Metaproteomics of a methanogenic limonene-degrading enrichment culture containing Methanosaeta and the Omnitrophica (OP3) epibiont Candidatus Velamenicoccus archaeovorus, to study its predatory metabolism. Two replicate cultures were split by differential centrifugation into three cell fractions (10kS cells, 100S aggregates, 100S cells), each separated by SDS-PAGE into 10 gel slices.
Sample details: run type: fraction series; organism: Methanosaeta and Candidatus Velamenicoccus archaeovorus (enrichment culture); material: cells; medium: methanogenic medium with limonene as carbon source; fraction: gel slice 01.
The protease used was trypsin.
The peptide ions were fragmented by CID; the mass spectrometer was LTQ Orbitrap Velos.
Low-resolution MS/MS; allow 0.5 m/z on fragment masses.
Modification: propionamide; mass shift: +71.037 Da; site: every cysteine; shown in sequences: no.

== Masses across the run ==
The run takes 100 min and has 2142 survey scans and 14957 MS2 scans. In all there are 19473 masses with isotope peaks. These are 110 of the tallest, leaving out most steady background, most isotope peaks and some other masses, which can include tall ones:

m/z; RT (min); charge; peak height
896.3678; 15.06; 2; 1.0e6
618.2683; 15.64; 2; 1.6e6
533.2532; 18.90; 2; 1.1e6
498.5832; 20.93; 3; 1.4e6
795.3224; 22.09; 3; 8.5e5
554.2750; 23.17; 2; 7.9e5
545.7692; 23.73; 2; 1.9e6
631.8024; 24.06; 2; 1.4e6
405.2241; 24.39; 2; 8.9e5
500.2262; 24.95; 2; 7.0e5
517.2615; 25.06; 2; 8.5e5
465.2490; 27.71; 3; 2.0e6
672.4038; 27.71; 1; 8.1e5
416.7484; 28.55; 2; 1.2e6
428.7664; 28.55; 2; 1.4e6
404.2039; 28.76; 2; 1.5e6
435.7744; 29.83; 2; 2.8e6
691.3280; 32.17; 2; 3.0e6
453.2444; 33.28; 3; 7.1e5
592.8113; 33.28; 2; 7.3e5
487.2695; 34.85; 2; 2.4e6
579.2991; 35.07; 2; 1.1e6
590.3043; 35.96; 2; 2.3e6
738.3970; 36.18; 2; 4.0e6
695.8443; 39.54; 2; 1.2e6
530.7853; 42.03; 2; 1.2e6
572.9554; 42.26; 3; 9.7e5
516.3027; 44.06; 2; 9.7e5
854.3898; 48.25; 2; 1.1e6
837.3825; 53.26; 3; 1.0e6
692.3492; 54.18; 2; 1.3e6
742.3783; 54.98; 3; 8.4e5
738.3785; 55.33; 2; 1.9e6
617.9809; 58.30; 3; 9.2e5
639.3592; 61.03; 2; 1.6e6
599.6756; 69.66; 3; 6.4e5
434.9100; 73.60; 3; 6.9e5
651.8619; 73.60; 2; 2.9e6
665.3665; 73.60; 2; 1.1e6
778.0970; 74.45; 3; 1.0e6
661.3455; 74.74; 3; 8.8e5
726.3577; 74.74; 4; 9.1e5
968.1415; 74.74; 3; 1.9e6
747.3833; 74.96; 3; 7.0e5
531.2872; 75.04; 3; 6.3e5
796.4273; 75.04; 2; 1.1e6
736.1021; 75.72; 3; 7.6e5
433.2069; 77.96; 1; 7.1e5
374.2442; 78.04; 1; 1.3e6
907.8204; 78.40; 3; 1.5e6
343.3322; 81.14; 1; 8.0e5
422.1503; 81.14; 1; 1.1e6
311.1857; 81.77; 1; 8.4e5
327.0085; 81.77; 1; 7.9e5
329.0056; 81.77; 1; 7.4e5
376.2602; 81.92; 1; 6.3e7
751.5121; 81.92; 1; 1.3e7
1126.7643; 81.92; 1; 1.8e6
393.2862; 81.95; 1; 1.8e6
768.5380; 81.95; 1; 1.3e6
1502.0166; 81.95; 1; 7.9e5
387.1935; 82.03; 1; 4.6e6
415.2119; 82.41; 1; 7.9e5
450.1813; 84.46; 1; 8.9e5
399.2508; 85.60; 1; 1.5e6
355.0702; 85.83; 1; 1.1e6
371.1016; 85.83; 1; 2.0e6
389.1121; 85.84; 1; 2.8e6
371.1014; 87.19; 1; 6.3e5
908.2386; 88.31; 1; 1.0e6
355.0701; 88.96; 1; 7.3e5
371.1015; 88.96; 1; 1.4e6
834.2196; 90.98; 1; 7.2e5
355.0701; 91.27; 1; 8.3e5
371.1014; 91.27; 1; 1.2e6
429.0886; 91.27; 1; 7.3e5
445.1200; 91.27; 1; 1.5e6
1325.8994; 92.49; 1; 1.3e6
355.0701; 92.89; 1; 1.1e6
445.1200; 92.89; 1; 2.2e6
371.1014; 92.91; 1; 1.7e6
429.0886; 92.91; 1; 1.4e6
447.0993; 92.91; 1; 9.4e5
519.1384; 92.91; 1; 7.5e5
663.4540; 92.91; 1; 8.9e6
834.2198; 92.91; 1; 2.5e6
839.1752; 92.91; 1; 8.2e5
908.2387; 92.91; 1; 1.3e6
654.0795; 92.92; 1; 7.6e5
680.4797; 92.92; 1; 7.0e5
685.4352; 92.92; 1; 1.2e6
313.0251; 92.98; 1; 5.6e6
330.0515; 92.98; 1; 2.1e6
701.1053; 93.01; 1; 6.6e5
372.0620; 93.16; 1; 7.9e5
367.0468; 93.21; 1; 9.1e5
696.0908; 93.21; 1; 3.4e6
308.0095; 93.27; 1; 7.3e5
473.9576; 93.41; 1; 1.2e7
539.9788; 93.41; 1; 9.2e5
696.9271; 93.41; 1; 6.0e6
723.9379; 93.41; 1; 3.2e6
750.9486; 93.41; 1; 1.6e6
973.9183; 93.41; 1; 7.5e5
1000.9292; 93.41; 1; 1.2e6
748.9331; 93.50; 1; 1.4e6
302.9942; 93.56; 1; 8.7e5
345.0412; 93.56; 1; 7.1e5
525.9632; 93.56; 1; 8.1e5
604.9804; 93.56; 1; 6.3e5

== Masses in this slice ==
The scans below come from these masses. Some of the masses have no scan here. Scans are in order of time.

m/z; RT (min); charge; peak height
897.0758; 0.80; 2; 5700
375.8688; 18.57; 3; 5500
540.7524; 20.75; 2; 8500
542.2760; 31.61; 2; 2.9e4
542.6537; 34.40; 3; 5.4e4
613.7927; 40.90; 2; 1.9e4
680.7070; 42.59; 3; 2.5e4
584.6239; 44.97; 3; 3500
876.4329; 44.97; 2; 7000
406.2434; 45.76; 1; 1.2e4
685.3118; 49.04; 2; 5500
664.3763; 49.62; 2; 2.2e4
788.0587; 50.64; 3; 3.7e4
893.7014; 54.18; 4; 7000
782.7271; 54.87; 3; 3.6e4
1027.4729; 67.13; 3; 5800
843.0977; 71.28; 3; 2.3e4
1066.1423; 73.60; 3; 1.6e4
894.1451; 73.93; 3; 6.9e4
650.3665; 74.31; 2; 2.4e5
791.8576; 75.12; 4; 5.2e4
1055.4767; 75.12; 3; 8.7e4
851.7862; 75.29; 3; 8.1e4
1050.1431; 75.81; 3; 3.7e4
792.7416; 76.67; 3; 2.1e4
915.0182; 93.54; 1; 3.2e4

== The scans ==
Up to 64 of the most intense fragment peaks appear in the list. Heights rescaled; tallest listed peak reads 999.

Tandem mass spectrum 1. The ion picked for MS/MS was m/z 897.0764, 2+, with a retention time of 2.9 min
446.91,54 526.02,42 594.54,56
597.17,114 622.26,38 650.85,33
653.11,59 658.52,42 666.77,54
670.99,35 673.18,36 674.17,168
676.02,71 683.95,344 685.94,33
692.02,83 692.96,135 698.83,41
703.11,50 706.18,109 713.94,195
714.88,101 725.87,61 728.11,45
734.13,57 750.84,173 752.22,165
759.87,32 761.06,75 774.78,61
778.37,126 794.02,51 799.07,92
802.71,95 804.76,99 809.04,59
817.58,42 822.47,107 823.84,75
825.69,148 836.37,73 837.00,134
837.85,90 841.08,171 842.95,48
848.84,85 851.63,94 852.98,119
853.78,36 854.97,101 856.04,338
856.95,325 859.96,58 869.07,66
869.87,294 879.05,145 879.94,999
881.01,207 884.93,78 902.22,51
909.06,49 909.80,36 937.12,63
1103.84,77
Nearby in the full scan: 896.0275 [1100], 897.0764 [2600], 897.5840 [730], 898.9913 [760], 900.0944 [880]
Peak identities: -
Proposed peptide: no reliable match

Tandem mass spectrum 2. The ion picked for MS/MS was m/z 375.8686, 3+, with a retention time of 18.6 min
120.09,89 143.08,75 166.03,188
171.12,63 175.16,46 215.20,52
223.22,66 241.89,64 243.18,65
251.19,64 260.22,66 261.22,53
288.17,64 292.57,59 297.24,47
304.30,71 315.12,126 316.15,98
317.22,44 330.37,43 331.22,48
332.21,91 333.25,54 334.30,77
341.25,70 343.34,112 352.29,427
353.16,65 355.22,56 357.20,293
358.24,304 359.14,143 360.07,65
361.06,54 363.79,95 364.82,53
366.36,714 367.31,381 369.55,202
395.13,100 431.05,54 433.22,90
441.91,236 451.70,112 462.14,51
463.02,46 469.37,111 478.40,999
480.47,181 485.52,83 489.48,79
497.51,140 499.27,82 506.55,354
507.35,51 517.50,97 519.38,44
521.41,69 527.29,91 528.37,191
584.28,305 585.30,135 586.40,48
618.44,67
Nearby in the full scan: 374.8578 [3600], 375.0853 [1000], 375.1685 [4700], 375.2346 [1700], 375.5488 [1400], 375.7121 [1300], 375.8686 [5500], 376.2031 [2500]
Peak identities: -
Proposed peptide: unidentified

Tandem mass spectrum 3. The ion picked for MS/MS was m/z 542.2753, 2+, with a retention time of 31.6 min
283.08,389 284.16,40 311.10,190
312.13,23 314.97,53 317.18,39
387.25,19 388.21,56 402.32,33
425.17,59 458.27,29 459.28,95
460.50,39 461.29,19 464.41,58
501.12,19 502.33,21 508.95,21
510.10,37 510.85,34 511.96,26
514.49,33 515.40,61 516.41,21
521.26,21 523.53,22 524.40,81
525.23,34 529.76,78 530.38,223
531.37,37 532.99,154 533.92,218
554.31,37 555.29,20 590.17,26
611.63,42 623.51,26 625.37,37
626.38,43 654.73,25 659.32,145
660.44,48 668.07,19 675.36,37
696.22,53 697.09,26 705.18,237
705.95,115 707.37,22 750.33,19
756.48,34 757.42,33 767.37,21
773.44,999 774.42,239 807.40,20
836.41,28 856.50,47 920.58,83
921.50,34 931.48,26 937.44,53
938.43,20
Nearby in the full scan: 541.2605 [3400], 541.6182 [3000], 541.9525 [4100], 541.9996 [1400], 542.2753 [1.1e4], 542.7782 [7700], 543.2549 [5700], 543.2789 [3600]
Peak identities:
283.08	a2
311.10	b2
317.18	y3
388.21	y4
425.17	b3
459.28	y5
530.38	y6
531.37	y6 isotope
554.31	b4
625.37	b5
659.32	y7
660.44	y7 isotope
696.22	b6
697.09	b6 isotope
750.33	b7-NH3
767.37	b7
773.44	y8
774.42	y8 isotope
807.40	b8-NH3
920.58	y9
921.50	y9 isotope
937.44	b9
938.43	b9 isotope
Proposed peptide: YFNEAAAGIK
Confidence: 0.99
Alternative assignments: nothing close

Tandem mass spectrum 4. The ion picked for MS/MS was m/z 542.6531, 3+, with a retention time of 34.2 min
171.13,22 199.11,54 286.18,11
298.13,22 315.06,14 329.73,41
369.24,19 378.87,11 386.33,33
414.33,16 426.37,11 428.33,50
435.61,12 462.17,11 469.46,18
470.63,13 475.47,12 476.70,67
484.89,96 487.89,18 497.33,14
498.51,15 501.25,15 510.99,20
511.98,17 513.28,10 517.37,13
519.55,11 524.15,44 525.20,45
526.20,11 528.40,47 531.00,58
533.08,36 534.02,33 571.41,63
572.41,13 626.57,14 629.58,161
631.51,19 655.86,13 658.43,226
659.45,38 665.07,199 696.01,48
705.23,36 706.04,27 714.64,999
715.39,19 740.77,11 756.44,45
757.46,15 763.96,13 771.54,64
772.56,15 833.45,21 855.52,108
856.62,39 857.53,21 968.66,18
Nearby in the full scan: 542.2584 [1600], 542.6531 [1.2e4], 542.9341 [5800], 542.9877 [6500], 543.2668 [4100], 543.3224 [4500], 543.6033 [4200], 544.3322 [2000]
Peak identities:
171.13	a2
199.11	b2
298.13	b3
329.73	y6 2+
386.33	y7 2+
428.33	b9 2+
484.89	b10 2+
528.40	b11 2+
571.41	y5
572.41	y5 isotope
629.58	y12 2+
658.43	y6
659.45	y6 isotope
665.07	y13 2+
714.64	y14 2+
756.44	b8
757.46	b8 isotope
771.54	y7
772.56	y7 isotope
855.52	b9
856.62	b9 isotope
Proposed peptide: VVVAGSKDVISPVVEK
Confidence: 0.99
Alternative assignments: nothing close

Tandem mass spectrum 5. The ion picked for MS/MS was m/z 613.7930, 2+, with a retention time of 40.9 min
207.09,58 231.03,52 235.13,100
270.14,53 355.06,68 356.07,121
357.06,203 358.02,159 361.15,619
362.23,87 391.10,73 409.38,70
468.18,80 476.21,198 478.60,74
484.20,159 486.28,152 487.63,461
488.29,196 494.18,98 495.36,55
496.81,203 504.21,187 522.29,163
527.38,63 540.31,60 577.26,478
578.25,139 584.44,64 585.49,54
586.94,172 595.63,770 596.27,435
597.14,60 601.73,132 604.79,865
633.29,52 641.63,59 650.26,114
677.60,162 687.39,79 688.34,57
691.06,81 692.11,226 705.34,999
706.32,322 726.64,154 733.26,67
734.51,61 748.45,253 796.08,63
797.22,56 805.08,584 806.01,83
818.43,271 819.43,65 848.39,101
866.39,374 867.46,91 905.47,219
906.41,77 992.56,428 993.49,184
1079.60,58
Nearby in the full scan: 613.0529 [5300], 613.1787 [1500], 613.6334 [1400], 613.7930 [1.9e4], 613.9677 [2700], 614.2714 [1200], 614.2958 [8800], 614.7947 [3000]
Peak identities:
207.09	a2
235.13	b2
361.15	y2
362.23	y2 isotope
391.10	b4-H2O
476.21	y3
496.81	y8 2+
504.21	b5-H2O
522.29	b5
540.31	y9 2+
577.26	y4
578.25	y4 isotope
604.79	precursor-H2O 2+
633.29	b6-NH3
650.26	b6
687.39	y5-H2O
705.34	y5
706.32	y5 isotope
733.26	b7-H2O
818.43	y6
819.43	y6 isotope
848.39	b8-H2O
866.39	b8
867.46	b8 isotope
905.47	y7
906.41	y7 isotope
992.56	y8
993.49	y8 isotope
1079.60	y9
Proposed peptide: FSSSIQTDWR
Confidence: 0.99
Alternative assignments: nothing close

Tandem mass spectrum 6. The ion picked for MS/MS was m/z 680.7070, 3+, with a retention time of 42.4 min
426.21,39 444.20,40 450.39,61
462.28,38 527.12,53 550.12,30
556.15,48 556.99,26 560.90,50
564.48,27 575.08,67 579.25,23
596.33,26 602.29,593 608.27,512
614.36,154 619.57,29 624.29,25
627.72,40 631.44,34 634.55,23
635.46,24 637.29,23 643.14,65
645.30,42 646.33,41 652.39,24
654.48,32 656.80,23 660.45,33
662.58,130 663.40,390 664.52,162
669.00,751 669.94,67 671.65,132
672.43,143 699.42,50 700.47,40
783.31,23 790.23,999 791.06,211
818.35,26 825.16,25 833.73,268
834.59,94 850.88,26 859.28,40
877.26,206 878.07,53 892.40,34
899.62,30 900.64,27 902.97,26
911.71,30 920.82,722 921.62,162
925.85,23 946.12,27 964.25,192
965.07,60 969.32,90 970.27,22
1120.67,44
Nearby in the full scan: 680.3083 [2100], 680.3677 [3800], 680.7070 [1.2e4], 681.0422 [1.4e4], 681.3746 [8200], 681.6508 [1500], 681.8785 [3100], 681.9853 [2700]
Peak identities:
444.20	b5-H2O
462.28	b5
614.36	y17 3+
790.23	y14 2+
833.73	y15 2+
877.26	y16 2+
899.62	y8
920.82	y17 2+
964.25	y18 2+
Proposed peptide: LSSSSPNLQNIPVKTELGR
Confidence: 0.90
Alternative assignments: nothing close

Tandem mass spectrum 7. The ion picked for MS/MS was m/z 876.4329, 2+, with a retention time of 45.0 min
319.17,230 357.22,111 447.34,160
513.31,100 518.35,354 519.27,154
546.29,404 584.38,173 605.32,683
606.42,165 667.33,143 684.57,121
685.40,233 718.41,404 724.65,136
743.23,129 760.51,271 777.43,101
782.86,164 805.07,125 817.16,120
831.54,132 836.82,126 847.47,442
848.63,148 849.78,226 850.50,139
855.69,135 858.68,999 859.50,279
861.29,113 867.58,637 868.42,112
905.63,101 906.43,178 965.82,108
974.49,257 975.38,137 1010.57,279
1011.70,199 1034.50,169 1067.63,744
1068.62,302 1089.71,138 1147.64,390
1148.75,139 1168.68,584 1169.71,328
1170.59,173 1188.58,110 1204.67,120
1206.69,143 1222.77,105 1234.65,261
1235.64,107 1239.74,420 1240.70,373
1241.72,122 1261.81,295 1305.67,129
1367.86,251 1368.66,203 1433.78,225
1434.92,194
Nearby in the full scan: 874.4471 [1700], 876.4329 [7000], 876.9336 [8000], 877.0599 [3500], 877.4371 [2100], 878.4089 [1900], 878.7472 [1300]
Peak identities:
319.17	y3
357.22	a4
447.34	y4
513.31	b5
518.35	y5
519.27	y5 isotope
584.38	b6
605.32	y6
606.42	y6 isotope
667.33	b7-H2O
684.57	y13 2+
685.40	b7
718.41	y7
847.47	y8
848.63	y8 isotope
867.58	precursor-H2O 2+
905.63	b9
1010.57	y9
1011.70	y9 isotope
1034.50	b10
1067.63	y10
1068.62	y10 isotope
1147.64	b11
1148.75	b11 isotope
1168.68	y11
1169.71	y11 isotope
1206.69	a12
1234.65	b12
1235.64	b12 isotope
1239.74	y12
1240.70	y12 isotope
1305.67	b13
1367.86	y13
1368.66	y13 isotope
1433.78	b14
1434.92	b14 isotope
Proposed peptide: GLDVQATGYELSAQGSR
Confidence: 0.99
Alternative assignments: nothing close

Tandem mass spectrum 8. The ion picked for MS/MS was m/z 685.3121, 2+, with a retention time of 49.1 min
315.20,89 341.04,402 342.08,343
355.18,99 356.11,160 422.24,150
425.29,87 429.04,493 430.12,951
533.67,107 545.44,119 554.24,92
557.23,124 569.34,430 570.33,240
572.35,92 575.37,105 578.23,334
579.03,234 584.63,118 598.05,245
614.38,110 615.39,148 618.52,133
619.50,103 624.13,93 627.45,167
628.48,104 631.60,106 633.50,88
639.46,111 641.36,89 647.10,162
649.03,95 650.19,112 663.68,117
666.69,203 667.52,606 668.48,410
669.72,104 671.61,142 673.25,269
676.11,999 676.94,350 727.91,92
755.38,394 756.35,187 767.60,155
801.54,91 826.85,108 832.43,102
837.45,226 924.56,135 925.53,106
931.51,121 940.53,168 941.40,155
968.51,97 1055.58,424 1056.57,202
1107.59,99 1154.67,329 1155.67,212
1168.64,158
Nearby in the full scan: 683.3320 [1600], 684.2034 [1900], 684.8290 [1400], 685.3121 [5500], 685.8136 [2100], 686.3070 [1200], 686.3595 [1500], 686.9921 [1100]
Peak identities:
315.20	b3
422.24	y3
430.12	b4
569.34	y4
615.39	b6
676.11	precursor-H2O 2+
755.38	y5
756.35	y5 isotope
801.54	b7
931.51	b8-NH3
940.53	y7
1055.58	y8
1056.57	y8 isotope
1168.64	y9
Proposed peptide: NSIDNAWFCTK
Confidence: 0.98
Alternative assignments: nothing close

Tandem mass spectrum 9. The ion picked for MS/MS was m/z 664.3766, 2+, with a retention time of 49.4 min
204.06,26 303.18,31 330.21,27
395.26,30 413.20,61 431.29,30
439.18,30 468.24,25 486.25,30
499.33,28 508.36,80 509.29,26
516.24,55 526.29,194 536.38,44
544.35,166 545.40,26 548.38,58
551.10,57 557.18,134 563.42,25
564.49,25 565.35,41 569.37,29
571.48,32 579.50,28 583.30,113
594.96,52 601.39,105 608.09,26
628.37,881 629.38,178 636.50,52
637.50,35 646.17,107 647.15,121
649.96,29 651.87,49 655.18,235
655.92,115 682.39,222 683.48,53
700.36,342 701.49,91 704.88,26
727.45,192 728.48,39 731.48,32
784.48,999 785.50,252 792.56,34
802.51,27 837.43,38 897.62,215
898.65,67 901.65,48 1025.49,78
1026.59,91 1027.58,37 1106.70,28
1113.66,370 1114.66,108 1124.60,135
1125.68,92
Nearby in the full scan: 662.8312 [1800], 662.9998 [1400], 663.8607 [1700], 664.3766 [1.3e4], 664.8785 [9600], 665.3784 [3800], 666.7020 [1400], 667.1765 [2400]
Peak identities:
204.06	y2
303.18	y3
413.20	b4-H2O
431.29	b4
516.24	a5
526.29	b5-H2O
544.35	b5
545.40	b5 isotope
557.18	y11 2+
583.30	b6-H2O
601.39	b6
628.37	y6
629.38	y6 isotope
655.18	precursor-H2O 2+
682.39	b7-H2O
683.48	b7-H2O isotope
700.36	b7
701.49	b7 isotope
727.45	y7
728.48	y7 isotope
784.48	y8
785.50	y8 isotope
897.62	y9
898.65	y9 isotope
1025.49	b10
1026.59	y10
1027.58	y10 isotope
1106.70	b11-H2O
1113.66	y11
1114.66	y11 isotope
1124.60	b11
1125.68	b11 isotope
Proposed peptide: TLSELGVPEVVGK
Confidence: 0.99
Alternative assignments: nothing close

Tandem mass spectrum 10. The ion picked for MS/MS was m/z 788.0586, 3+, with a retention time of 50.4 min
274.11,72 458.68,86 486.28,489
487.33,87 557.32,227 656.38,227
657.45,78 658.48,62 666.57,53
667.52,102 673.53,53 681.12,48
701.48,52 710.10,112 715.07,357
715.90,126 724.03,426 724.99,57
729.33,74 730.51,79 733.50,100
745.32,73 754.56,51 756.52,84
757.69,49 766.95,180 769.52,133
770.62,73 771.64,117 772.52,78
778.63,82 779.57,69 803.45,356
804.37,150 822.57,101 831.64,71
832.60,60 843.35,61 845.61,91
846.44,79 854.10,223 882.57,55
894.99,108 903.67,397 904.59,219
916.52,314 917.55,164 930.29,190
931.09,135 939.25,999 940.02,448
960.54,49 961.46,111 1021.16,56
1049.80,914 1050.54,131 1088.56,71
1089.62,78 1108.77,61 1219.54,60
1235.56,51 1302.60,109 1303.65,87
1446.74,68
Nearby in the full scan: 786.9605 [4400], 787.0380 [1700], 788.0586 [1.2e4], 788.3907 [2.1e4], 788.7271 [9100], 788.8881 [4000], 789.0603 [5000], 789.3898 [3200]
Peak identities:
458.68	y8 2+
486.28	y4
487.33	y4 isotope
557.32	y5
656.38	y6
657.45	y6 isotope
667.52	b11 2+
715.07	b12-H2O 2+
724.03	b12 2+
771.64	b13-H2O 2+
803.45	y7
804.37	y7 isotope
822.57	y14 2+
854.10	b14 2+
903.67	b15 2+
916.52	y8
917.55	y8 isotope
939.25	b16 2+ or y16 2+
1021.16	y17 2+
1049.80	y18 2+
1108.77	b19 2+
1219.54	b10
1446.74	b12
Proposed peptide: TYGYAYDKQENIIM(+15.99)VAPLEK
Confidence: 0.99
Alternative assignments: nothing close

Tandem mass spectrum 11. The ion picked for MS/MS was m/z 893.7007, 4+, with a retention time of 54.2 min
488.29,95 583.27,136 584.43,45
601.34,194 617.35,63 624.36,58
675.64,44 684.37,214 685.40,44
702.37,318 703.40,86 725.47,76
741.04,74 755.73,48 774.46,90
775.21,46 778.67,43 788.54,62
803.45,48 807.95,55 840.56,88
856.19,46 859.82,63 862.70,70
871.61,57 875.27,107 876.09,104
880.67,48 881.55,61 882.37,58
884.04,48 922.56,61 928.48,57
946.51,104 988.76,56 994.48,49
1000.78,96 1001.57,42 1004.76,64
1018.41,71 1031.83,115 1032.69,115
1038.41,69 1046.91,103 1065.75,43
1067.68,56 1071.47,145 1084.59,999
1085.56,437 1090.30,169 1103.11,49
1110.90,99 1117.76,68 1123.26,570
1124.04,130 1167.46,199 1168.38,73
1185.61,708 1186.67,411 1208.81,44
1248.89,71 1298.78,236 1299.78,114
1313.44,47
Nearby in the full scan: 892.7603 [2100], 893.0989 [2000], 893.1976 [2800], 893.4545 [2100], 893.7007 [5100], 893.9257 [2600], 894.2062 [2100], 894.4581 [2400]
Peak identities:
488.29	b9 2+
788.54	y8
946.51	y10
1046.91	b21 2+
1110.90	b22 2+
1123.26	b33 3+
1167.46	b23 2+
Proposed peptide: TYVSADKPICVVADDSGGGKGQIYQSADTLVGVGK picked at isotope +2
Confidence: 0.30
Alternative assignments: nothing close

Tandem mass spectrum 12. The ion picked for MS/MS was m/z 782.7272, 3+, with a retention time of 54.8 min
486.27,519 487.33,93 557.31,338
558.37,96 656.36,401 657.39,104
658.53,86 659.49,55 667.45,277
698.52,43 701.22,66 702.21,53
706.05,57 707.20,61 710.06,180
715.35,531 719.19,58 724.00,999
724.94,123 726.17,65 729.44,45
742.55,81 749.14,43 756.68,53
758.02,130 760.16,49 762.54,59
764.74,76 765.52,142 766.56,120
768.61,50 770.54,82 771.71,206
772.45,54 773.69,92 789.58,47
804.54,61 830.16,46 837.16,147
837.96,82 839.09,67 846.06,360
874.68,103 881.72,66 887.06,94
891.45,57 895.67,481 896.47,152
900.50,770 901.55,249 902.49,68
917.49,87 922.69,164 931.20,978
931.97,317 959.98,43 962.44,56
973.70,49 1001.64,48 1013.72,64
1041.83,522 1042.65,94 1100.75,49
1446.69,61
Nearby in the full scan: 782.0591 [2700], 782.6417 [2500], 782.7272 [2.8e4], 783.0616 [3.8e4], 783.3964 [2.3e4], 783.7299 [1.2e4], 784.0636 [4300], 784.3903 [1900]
Compared with scan 10, this peptide measures about 15.99 Da lighter. Recurring here: that scan's b11 2+, b12, b12 2+, y4, y5 and y6. Shifted by that mass, divided by the ion's charge: scan 10's b14 2+ to 846.06, b15 2+ to 895.67, b19 2+ to 1100.75, y8 to 900.50, y18 2+ to 1041.83.
Peak identities:
486.27	y4
487.33	y4 isotope
557.31	y5
558.37	y5 isotope
656.36	y6
657.39	y6 isotope
667.45	b11 2+
701.22	b6-H2O
719.19	b6
724.00	b12 2+
770.54	y7-NH3
771.71	b13-H2O 2+ or b13-NH3 2+
837.16	b14-H2O 2+
846.06	b14 2+
895.67	b15 2+
900.50	y8
901.55	y8 isotope
931.20	b16 2+
962.44	b8
1013.72	y9
1041.83	y18 2+
1100.75	b19 2+
1446.69	b12
Proposed peptide: TYGYAYDKQENIIMVAPLEK
Confidence: 0.99
Alternative assignments: nothing close

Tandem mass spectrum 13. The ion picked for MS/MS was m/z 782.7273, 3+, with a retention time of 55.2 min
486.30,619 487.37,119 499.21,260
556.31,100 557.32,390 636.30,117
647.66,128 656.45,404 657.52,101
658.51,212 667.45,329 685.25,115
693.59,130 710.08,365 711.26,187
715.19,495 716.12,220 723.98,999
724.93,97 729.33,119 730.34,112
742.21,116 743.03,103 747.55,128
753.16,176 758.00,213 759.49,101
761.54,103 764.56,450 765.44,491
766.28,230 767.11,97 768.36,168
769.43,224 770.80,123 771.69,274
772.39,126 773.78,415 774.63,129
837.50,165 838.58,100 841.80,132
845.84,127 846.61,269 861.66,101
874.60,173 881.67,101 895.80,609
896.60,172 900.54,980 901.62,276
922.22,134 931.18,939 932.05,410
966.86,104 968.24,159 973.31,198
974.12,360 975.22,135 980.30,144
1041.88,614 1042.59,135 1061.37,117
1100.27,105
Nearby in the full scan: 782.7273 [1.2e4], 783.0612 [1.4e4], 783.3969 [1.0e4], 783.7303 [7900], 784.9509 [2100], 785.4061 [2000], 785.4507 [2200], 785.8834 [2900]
The same precursor as scan 12 and at about the same time. The peaks in common include scan 12's b12 2+, b14 2+, b16 2+, y4, y5, y6, y8 and y18 2+.
Peak identities:
486.30	y4
487.37	y4 isotope
556.31	b5
557.32	y5
656.45	y6
657.52	y6 isotope
667.45	b11 2+
723.98	b12 2+
769.43	y7-H2O
845.84	b14 2+
895.80	b15 2+ or y15 2+
900.54	y8
901.62	y8 isotope
931.18	b16 2+
1041.88	y18 2+
Proposed peptide: TYGYAYDKQENIIMVAPLEK
Confidence: 0.90
Alternative assignments: nothing close

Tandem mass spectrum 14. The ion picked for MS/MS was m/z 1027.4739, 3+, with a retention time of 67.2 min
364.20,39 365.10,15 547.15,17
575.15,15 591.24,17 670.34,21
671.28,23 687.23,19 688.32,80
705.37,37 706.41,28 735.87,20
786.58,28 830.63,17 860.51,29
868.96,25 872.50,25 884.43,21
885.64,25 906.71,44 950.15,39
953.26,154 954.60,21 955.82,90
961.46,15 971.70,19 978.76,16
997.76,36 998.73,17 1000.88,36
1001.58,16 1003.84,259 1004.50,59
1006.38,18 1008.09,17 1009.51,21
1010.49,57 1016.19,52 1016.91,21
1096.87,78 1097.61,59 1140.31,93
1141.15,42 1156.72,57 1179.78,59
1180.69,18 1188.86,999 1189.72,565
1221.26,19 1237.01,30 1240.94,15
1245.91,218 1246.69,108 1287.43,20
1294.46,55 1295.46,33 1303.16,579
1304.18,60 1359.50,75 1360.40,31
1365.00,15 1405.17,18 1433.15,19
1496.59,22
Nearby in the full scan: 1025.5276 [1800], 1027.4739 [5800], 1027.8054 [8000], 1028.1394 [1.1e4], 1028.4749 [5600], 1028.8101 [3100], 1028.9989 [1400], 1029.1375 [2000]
Peak identities:
364.20	b3
688.32	b6-NH3
705.37	b6
786.58	y14 2+
868.96	y22 3+
872.50	b8-NH3
884.43	y8
953.26	y16 2+
955.82	y24 3+
1003.84	y17 2+
1140.31	y19 2+
1188.86	y20 2+
1245.91	y21 2+
Proposed peptide: TDFINNPSWTWM(+15.99)TTEQDIGSHSIEVR
Confidence: 0.98
Alternative assignments: nothing close

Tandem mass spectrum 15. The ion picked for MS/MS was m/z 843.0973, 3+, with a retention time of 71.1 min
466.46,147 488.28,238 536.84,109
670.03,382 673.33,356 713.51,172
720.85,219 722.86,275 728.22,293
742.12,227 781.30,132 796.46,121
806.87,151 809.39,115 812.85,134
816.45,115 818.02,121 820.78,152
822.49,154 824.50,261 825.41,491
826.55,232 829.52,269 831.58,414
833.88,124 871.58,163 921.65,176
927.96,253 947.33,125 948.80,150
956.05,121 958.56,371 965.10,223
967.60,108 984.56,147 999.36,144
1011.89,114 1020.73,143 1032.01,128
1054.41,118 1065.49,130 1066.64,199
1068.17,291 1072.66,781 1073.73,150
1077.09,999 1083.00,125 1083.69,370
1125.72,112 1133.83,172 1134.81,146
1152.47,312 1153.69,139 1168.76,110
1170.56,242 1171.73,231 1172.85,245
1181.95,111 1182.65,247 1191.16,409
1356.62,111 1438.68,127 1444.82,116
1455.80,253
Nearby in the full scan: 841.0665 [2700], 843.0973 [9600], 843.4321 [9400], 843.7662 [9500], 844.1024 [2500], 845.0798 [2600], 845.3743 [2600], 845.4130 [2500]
Peak identities:
488.28	y4
536.84	y10 2+
670.03	b13-H2O 2+
673.33	y6
722.86	y13 2+
829.52	y15 2+
871.58	b17 2+
921.65	y17 2+
927.96	b18 2+
958.56	y9
965.10	y18 2+
967.60	b10-NH3
984.56	b10
1020.73	b20 2+
1065.49	b11-H2O
1066.64	b11-NH3
1068.17	b21-H2O 2+
1072.66	y10
1073.73	y10 isotope
1077.09	b21 2+
1083.69	b11
1125.72	b22-H2O 2+
1170.56	b12
1191.16	b23 2+
1356.62	b13
1444.82	y13
1455.80	b14
Proposed peptide: EIGNNASLANVSWVNN(+0.98)GLGQIDIK
Confidence: 0.85
Alternative assignments: nothing close

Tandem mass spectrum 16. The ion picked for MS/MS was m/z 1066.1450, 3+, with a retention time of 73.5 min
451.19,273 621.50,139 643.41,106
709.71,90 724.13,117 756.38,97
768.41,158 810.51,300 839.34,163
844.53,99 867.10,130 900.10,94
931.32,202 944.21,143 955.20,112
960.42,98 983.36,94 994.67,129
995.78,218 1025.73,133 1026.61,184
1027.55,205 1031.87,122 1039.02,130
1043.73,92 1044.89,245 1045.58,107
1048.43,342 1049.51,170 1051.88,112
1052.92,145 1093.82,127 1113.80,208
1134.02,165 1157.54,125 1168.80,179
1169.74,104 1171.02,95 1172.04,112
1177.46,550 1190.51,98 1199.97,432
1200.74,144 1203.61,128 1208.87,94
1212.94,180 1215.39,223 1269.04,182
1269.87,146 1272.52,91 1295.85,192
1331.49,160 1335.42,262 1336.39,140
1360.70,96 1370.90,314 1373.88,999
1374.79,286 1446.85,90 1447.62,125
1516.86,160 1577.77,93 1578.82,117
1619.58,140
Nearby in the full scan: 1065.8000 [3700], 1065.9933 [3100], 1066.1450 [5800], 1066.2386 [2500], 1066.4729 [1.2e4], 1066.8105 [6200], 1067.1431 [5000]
Peak identities: -
Proposed peptide: not identified

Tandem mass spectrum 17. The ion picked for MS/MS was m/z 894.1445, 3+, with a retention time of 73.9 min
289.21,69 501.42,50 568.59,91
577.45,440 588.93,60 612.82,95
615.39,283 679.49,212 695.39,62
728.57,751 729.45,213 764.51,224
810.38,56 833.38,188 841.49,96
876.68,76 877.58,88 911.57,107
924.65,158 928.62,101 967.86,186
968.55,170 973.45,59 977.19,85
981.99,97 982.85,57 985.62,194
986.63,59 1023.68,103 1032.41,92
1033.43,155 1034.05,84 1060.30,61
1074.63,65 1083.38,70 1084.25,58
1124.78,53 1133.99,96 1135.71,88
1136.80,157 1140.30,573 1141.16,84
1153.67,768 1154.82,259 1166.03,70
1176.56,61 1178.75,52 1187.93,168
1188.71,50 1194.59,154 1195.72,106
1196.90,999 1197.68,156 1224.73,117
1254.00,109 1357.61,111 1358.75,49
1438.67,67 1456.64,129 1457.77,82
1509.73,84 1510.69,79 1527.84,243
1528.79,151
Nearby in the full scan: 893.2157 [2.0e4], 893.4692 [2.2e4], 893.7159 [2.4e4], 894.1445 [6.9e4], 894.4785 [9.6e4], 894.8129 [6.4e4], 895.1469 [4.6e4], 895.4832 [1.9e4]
Peak identities:
289.21	y2
501.42	y4
577.45	y11 2+
612.82	y12 2+
615.39	y5
679.49	b12 2+
728.57	y6
729.45	y6 isotope
764.51	b14 2+
833.38	b8
841.49	y7
911.57	y8-NH3 or b18-H2O 2+
924.65	y17 2+
928.62	y8
977.19	b19 2+
981.99	y18 2+
985.62	y9
986.63	y9 isotope
1023.68	y19-H2O 2+
1032.41	y19 2+
1033.43	b20 2+
1083.38	y20 2+
1124.78	y21-H2O 2+
1133.99	y21 2+
1135.71	y11-H2O
1140.30	b22 2+
1153.67	y11
1154.82	y11 isotope
1176.56	b11-H2O
1187.93	b23-H2O 2+
1194.59	b11
1195.72	b11 isotope
1196.90	b23 2+
1224.73	y12
1254.00	b24 2+
1357.61	b12
1358.75	b12 isotope
1438.67	b13-H2O
1456.64	b13
1457.77	b13 isotope
1509.73	b14-H2O
1510.69	b14-H2O isotope
1527.84	b14
1528.79	b14 isotope
Proposed peptide: VTITTTTDPTYYVAPAGSLINVLNR
Confidence: 0.99
Alternative assignments: nothing close

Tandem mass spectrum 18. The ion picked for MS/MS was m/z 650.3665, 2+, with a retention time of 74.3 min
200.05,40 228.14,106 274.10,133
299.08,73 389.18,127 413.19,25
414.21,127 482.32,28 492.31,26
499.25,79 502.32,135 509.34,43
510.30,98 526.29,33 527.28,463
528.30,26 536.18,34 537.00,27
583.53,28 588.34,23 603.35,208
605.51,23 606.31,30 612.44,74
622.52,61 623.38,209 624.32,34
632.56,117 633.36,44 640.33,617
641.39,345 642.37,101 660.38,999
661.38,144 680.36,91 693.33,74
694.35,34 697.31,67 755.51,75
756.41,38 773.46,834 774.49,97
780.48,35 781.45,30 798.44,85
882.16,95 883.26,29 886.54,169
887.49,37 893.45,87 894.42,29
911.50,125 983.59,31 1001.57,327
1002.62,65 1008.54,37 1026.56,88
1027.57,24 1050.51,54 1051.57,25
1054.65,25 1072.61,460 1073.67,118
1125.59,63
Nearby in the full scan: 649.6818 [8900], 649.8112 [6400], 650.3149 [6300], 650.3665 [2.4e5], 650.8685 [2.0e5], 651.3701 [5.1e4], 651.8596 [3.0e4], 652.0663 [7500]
Peak identities:
200.05	a2
228.14	b2
274.10	y2
299.08	b3
389.18	y3
414.21	b4
499.25	a5
502.32	y4
509.34	b5-H2O
510.30	b5-NH3
527.28	b5
528.30	b5 isotope
603.35	y5
612.44	a6
623.38	b6-NH3
624.32	b6-NH3 isotope
640.33	b6
660.38	y6
661.38	y6 isotope
680.36	b7-NH3
697.31	b7
755.51	y7-H2O
773.46	y7
774.49	y7 isotope
780.48	b8-H2O
798.44	b8
886.54	y8
887.49	y8 isotope
893.45	b9-H2O
911.50	b9
983.59	y9-H2O
1001.57	y9
1002.62	y9 isotope
1008.54	b10-H2O
1026.56	b10
1027.57	b10 isotope
1054.65	y10-H2O
1072.61	y10
1073.67	y10 isotope
1125.59	b11
Proposed peptide: NLADIIGTLDVR
Confidence: 0.99
Alternative assignments: nothing close

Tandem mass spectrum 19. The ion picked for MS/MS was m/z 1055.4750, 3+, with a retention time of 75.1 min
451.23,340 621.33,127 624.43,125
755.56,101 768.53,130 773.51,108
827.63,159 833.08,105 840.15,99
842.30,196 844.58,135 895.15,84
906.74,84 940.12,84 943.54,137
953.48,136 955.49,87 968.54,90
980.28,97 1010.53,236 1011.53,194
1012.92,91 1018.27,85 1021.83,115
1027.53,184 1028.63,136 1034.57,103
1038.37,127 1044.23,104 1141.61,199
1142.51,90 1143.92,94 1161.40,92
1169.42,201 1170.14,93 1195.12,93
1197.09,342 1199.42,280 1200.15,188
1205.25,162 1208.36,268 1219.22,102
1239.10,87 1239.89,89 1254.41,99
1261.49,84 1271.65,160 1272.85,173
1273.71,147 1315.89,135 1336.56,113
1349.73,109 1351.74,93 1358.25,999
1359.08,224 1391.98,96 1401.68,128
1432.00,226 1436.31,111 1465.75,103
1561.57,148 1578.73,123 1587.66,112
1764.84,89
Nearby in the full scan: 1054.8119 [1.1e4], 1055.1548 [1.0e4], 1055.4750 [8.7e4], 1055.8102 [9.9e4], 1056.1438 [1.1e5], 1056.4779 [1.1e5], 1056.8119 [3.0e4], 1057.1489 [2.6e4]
Peak identities:
451.23	y3
621.33	y5
768.53	y6
773.51	b8
844.58	b9
953.48	y8
1010.53	y9
1027.53	b11-NH3
1028.63	b11-NH3 isotope
1141.61	y10
1142.51	y10 isotope
1161.40	y20 2+
1199.42	b23 2+
1272.85	b24 2+
1336.56	b13
1401.68	y12
1587.66	y14
Proposed peptide: NAM(+15.99)NAAALASIYEQIGEMEMGNAM(+15.99)GIFER
Confidence: 0.90
Alternative assignments: nothing close

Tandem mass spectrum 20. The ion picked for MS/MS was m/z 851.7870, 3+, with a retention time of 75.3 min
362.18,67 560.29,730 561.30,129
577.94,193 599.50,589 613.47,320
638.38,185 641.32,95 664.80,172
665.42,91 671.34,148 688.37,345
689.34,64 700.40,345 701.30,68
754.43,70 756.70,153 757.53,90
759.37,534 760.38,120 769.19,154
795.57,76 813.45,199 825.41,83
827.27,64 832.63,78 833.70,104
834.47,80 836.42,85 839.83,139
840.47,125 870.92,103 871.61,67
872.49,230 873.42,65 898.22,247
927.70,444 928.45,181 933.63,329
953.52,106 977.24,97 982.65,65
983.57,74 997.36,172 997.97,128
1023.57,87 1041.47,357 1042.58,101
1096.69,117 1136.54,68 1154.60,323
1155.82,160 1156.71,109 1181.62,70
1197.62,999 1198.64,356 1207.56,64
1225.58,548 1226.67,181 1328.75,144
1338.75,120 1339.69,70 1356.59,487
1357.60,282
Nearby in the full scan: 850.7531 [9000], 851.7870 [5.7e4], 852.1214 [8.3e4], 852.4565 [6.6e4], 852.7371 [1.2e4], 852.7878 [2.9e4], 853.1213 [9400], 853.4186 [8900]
Peak identities:
362.18	y3
560.29	y5
561.30	y5 isotope
577.94	b11 2+
599.50	y11 2+
613.47	b12 2+
664.80	y12 2+
671.34	y6-NH3
688.37	y6
689.34	y6 isotope
700.40	y13 2+ or b7
756.70	y14 2+
759.37	y7
760.38	y7 isotope
813.45	b8 or y15 2+
832.63	b16-H2O 2+
870.92	y16 2+
872.49	y8
873.42	y8 isotope
898.22	b17 2+
927.70	y17 2+
933.63	b18 2+
977.24	y18 2+
997.36	b19 2+
1023.57	b10-H2O
1041.47	b10
1042.58	b10 isotope
1096.69	b21 2+
1136.54	b11-H2O
1154.60	b11
1197.62	y11
1198.64	y11 isotope
1207.56	b12-H2O
1225.58	b12
1226.67	b12 isotope
1328.75	y12
1356.59	b13
1357.60	b13 isotope
Proposed peptide: IESEAAVLDIIAMPDILAQPTSQK
Confidence: 0.99
Alternative assignments: nothing close

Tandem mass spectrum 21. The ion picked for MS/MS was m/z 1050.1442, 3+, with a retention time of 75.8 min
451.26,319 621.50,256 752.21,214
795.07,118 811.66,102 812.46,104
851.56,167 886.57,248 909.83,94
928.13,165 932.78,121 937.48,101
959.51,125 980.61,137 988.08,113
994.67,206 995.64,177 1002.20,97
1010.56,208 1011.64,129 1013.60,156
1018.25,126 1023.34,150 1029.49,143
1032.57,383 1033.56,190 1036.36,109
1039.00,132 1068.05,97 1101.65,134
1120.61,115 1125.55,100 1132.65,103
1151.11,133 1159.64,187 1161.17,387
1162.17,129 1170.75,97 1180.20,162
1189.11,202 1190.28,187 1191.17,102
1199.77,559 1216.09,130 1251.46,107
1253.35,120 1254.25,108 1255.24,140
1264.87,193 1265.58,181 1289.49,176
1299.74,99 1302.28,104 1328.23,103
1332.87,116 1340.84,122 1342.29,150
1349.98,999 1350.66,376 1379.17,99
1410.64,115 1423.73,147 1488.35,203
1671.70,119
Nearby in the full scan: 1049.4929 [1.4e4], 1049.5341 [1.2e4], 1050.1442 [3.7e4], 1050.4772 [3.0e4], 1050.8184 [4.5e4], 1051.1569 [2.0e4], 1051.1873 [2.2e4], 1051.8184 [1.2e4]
Compared with scan 19, this peptide measures about 15.99 Da lighter. Shared peaks include scan 19's y3, y5 and y20 2+. Moved by the same mass, divided by the ion's charge: scan 19's b24 2+ to 1264.87, y8 to 937.48, y9 to 994.67, y10 to 1125.55.
Peak identities:
451.26	y3
621.50	y5
937.48	y8
994.67	y9
1010.56	b11-H2O
1011.64	b11-H2O isotope
1125.55	y10
1161.17	y20 2+
1253.35	y22 2+
1264.87	b24 2+
1340.84	b26-H2O 2+
1349.98	b26 2+
1350.66	y25-H2O 2+
Proposed peptide: NAMNAAALASIYEQIGEM(+15.99)EMGNAMGIFER
Confidence: 0.85
Alternative assignments: nothing close

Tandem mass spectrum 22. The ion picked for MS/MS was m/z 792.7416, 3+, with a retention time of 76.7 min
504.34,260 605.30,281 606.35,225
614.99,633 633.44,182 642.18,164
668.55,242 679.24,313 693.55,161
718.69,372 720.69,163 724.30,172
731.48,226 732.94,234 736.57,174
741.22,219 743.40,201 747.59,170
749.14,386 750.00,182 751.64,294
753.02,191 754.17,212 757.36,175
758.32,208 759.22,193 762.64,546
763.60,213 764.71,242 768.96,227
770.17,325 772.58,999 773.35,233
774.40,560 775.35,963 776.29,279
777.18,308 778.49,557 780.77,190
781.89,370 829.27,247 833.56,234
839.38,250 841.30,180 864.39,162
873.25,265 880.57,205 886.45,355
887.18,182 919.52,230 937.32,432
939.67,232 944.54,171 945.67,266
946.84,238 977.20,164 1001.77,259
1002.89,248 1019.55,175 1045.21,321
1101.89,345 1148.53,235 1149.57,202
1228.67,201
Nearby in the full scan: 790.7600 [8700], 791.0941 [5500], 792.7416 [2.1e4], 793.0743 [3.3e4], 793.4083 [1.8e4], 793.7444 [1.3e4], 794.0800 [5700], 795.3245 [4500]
Peak identities:
504.34	y4
605.30	y5
614.99	y11 2+
633.44	b5
679.24	y12 2+
718.69	y6
772.58	y13 2+
829.27	y14 2+
833.56	b7
886.45	b15 2+
919.52	y8
937.32	b16 2+
1019.55	b8
1045.21	b18 2+
1101.89	b19 2+
1148.53	b9
1149.57	b9 isotope
1228.67	y11
Proposed peptide: ENELFSIWEPVLSNLTSEIR
Confidence: 0.99
Alternative assignments: nothing close

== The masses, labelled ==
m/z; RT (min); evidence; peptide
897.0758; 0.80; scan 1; unlabelled
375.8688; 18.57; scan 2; unlabelled
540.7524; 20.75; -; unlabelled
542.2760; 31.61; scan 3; YFNEAAAGIK
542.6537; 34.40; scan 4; VVVAGSKDVISPVVEK
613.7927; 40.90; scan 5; FSSSIQTDWR
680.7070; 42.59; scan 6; LSSSSPNLQNIPVKTELGR
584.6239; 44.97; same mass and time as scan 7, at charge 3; GLDVQATGYELSAQGSR
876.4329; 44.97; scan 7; GLDVQATGYELSAQGSR
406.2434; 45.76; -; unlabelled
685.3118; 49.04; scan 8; NSIDNAWFCTK
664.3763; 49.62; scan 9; TLSELGVPEVVGK
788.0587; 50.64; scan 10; TYGYAYDKQENIIM(+15.99)VAPLEK
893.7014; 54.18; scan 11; TYVSADKPICVVADDSGGGKGQIYQSADTLVGVGK picked at isotope +2 (only a guess)
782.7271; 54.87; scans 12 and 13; TYGYAYDKQENIIMVAPLEK
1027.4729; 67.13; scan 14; TDFINNPSWTWM(+15.99)TTEQDIGSHSIEVR
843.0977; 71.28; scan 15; EIGNNASLANVSWVNN(+0.98)GLGQIDIK
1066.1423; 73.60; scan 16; unlabelled
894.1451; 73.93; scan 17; VTITTTTDPTYYVAPAGSLINVLNR
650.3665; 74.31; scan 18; NLADIIGTLDVR
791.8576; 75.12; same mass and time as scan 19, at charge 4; NAM(+15.99)NAAALASIYEQIGEMEMGNAM(+15.99)GIFER
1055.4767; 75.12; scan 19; NAM(+15.99)NAAALASIYEQIGEMEMGNAM(+15.99)GIFER
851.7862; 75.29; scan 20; IESEAAVLDIIAMPDILAQPTSQK
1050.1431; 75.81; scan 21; NAMNAAALASIYEQIGEM(+15.99)EMGNAMGIFER
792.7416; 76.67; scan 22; ENELFSIWEPVLSNLTSEIR
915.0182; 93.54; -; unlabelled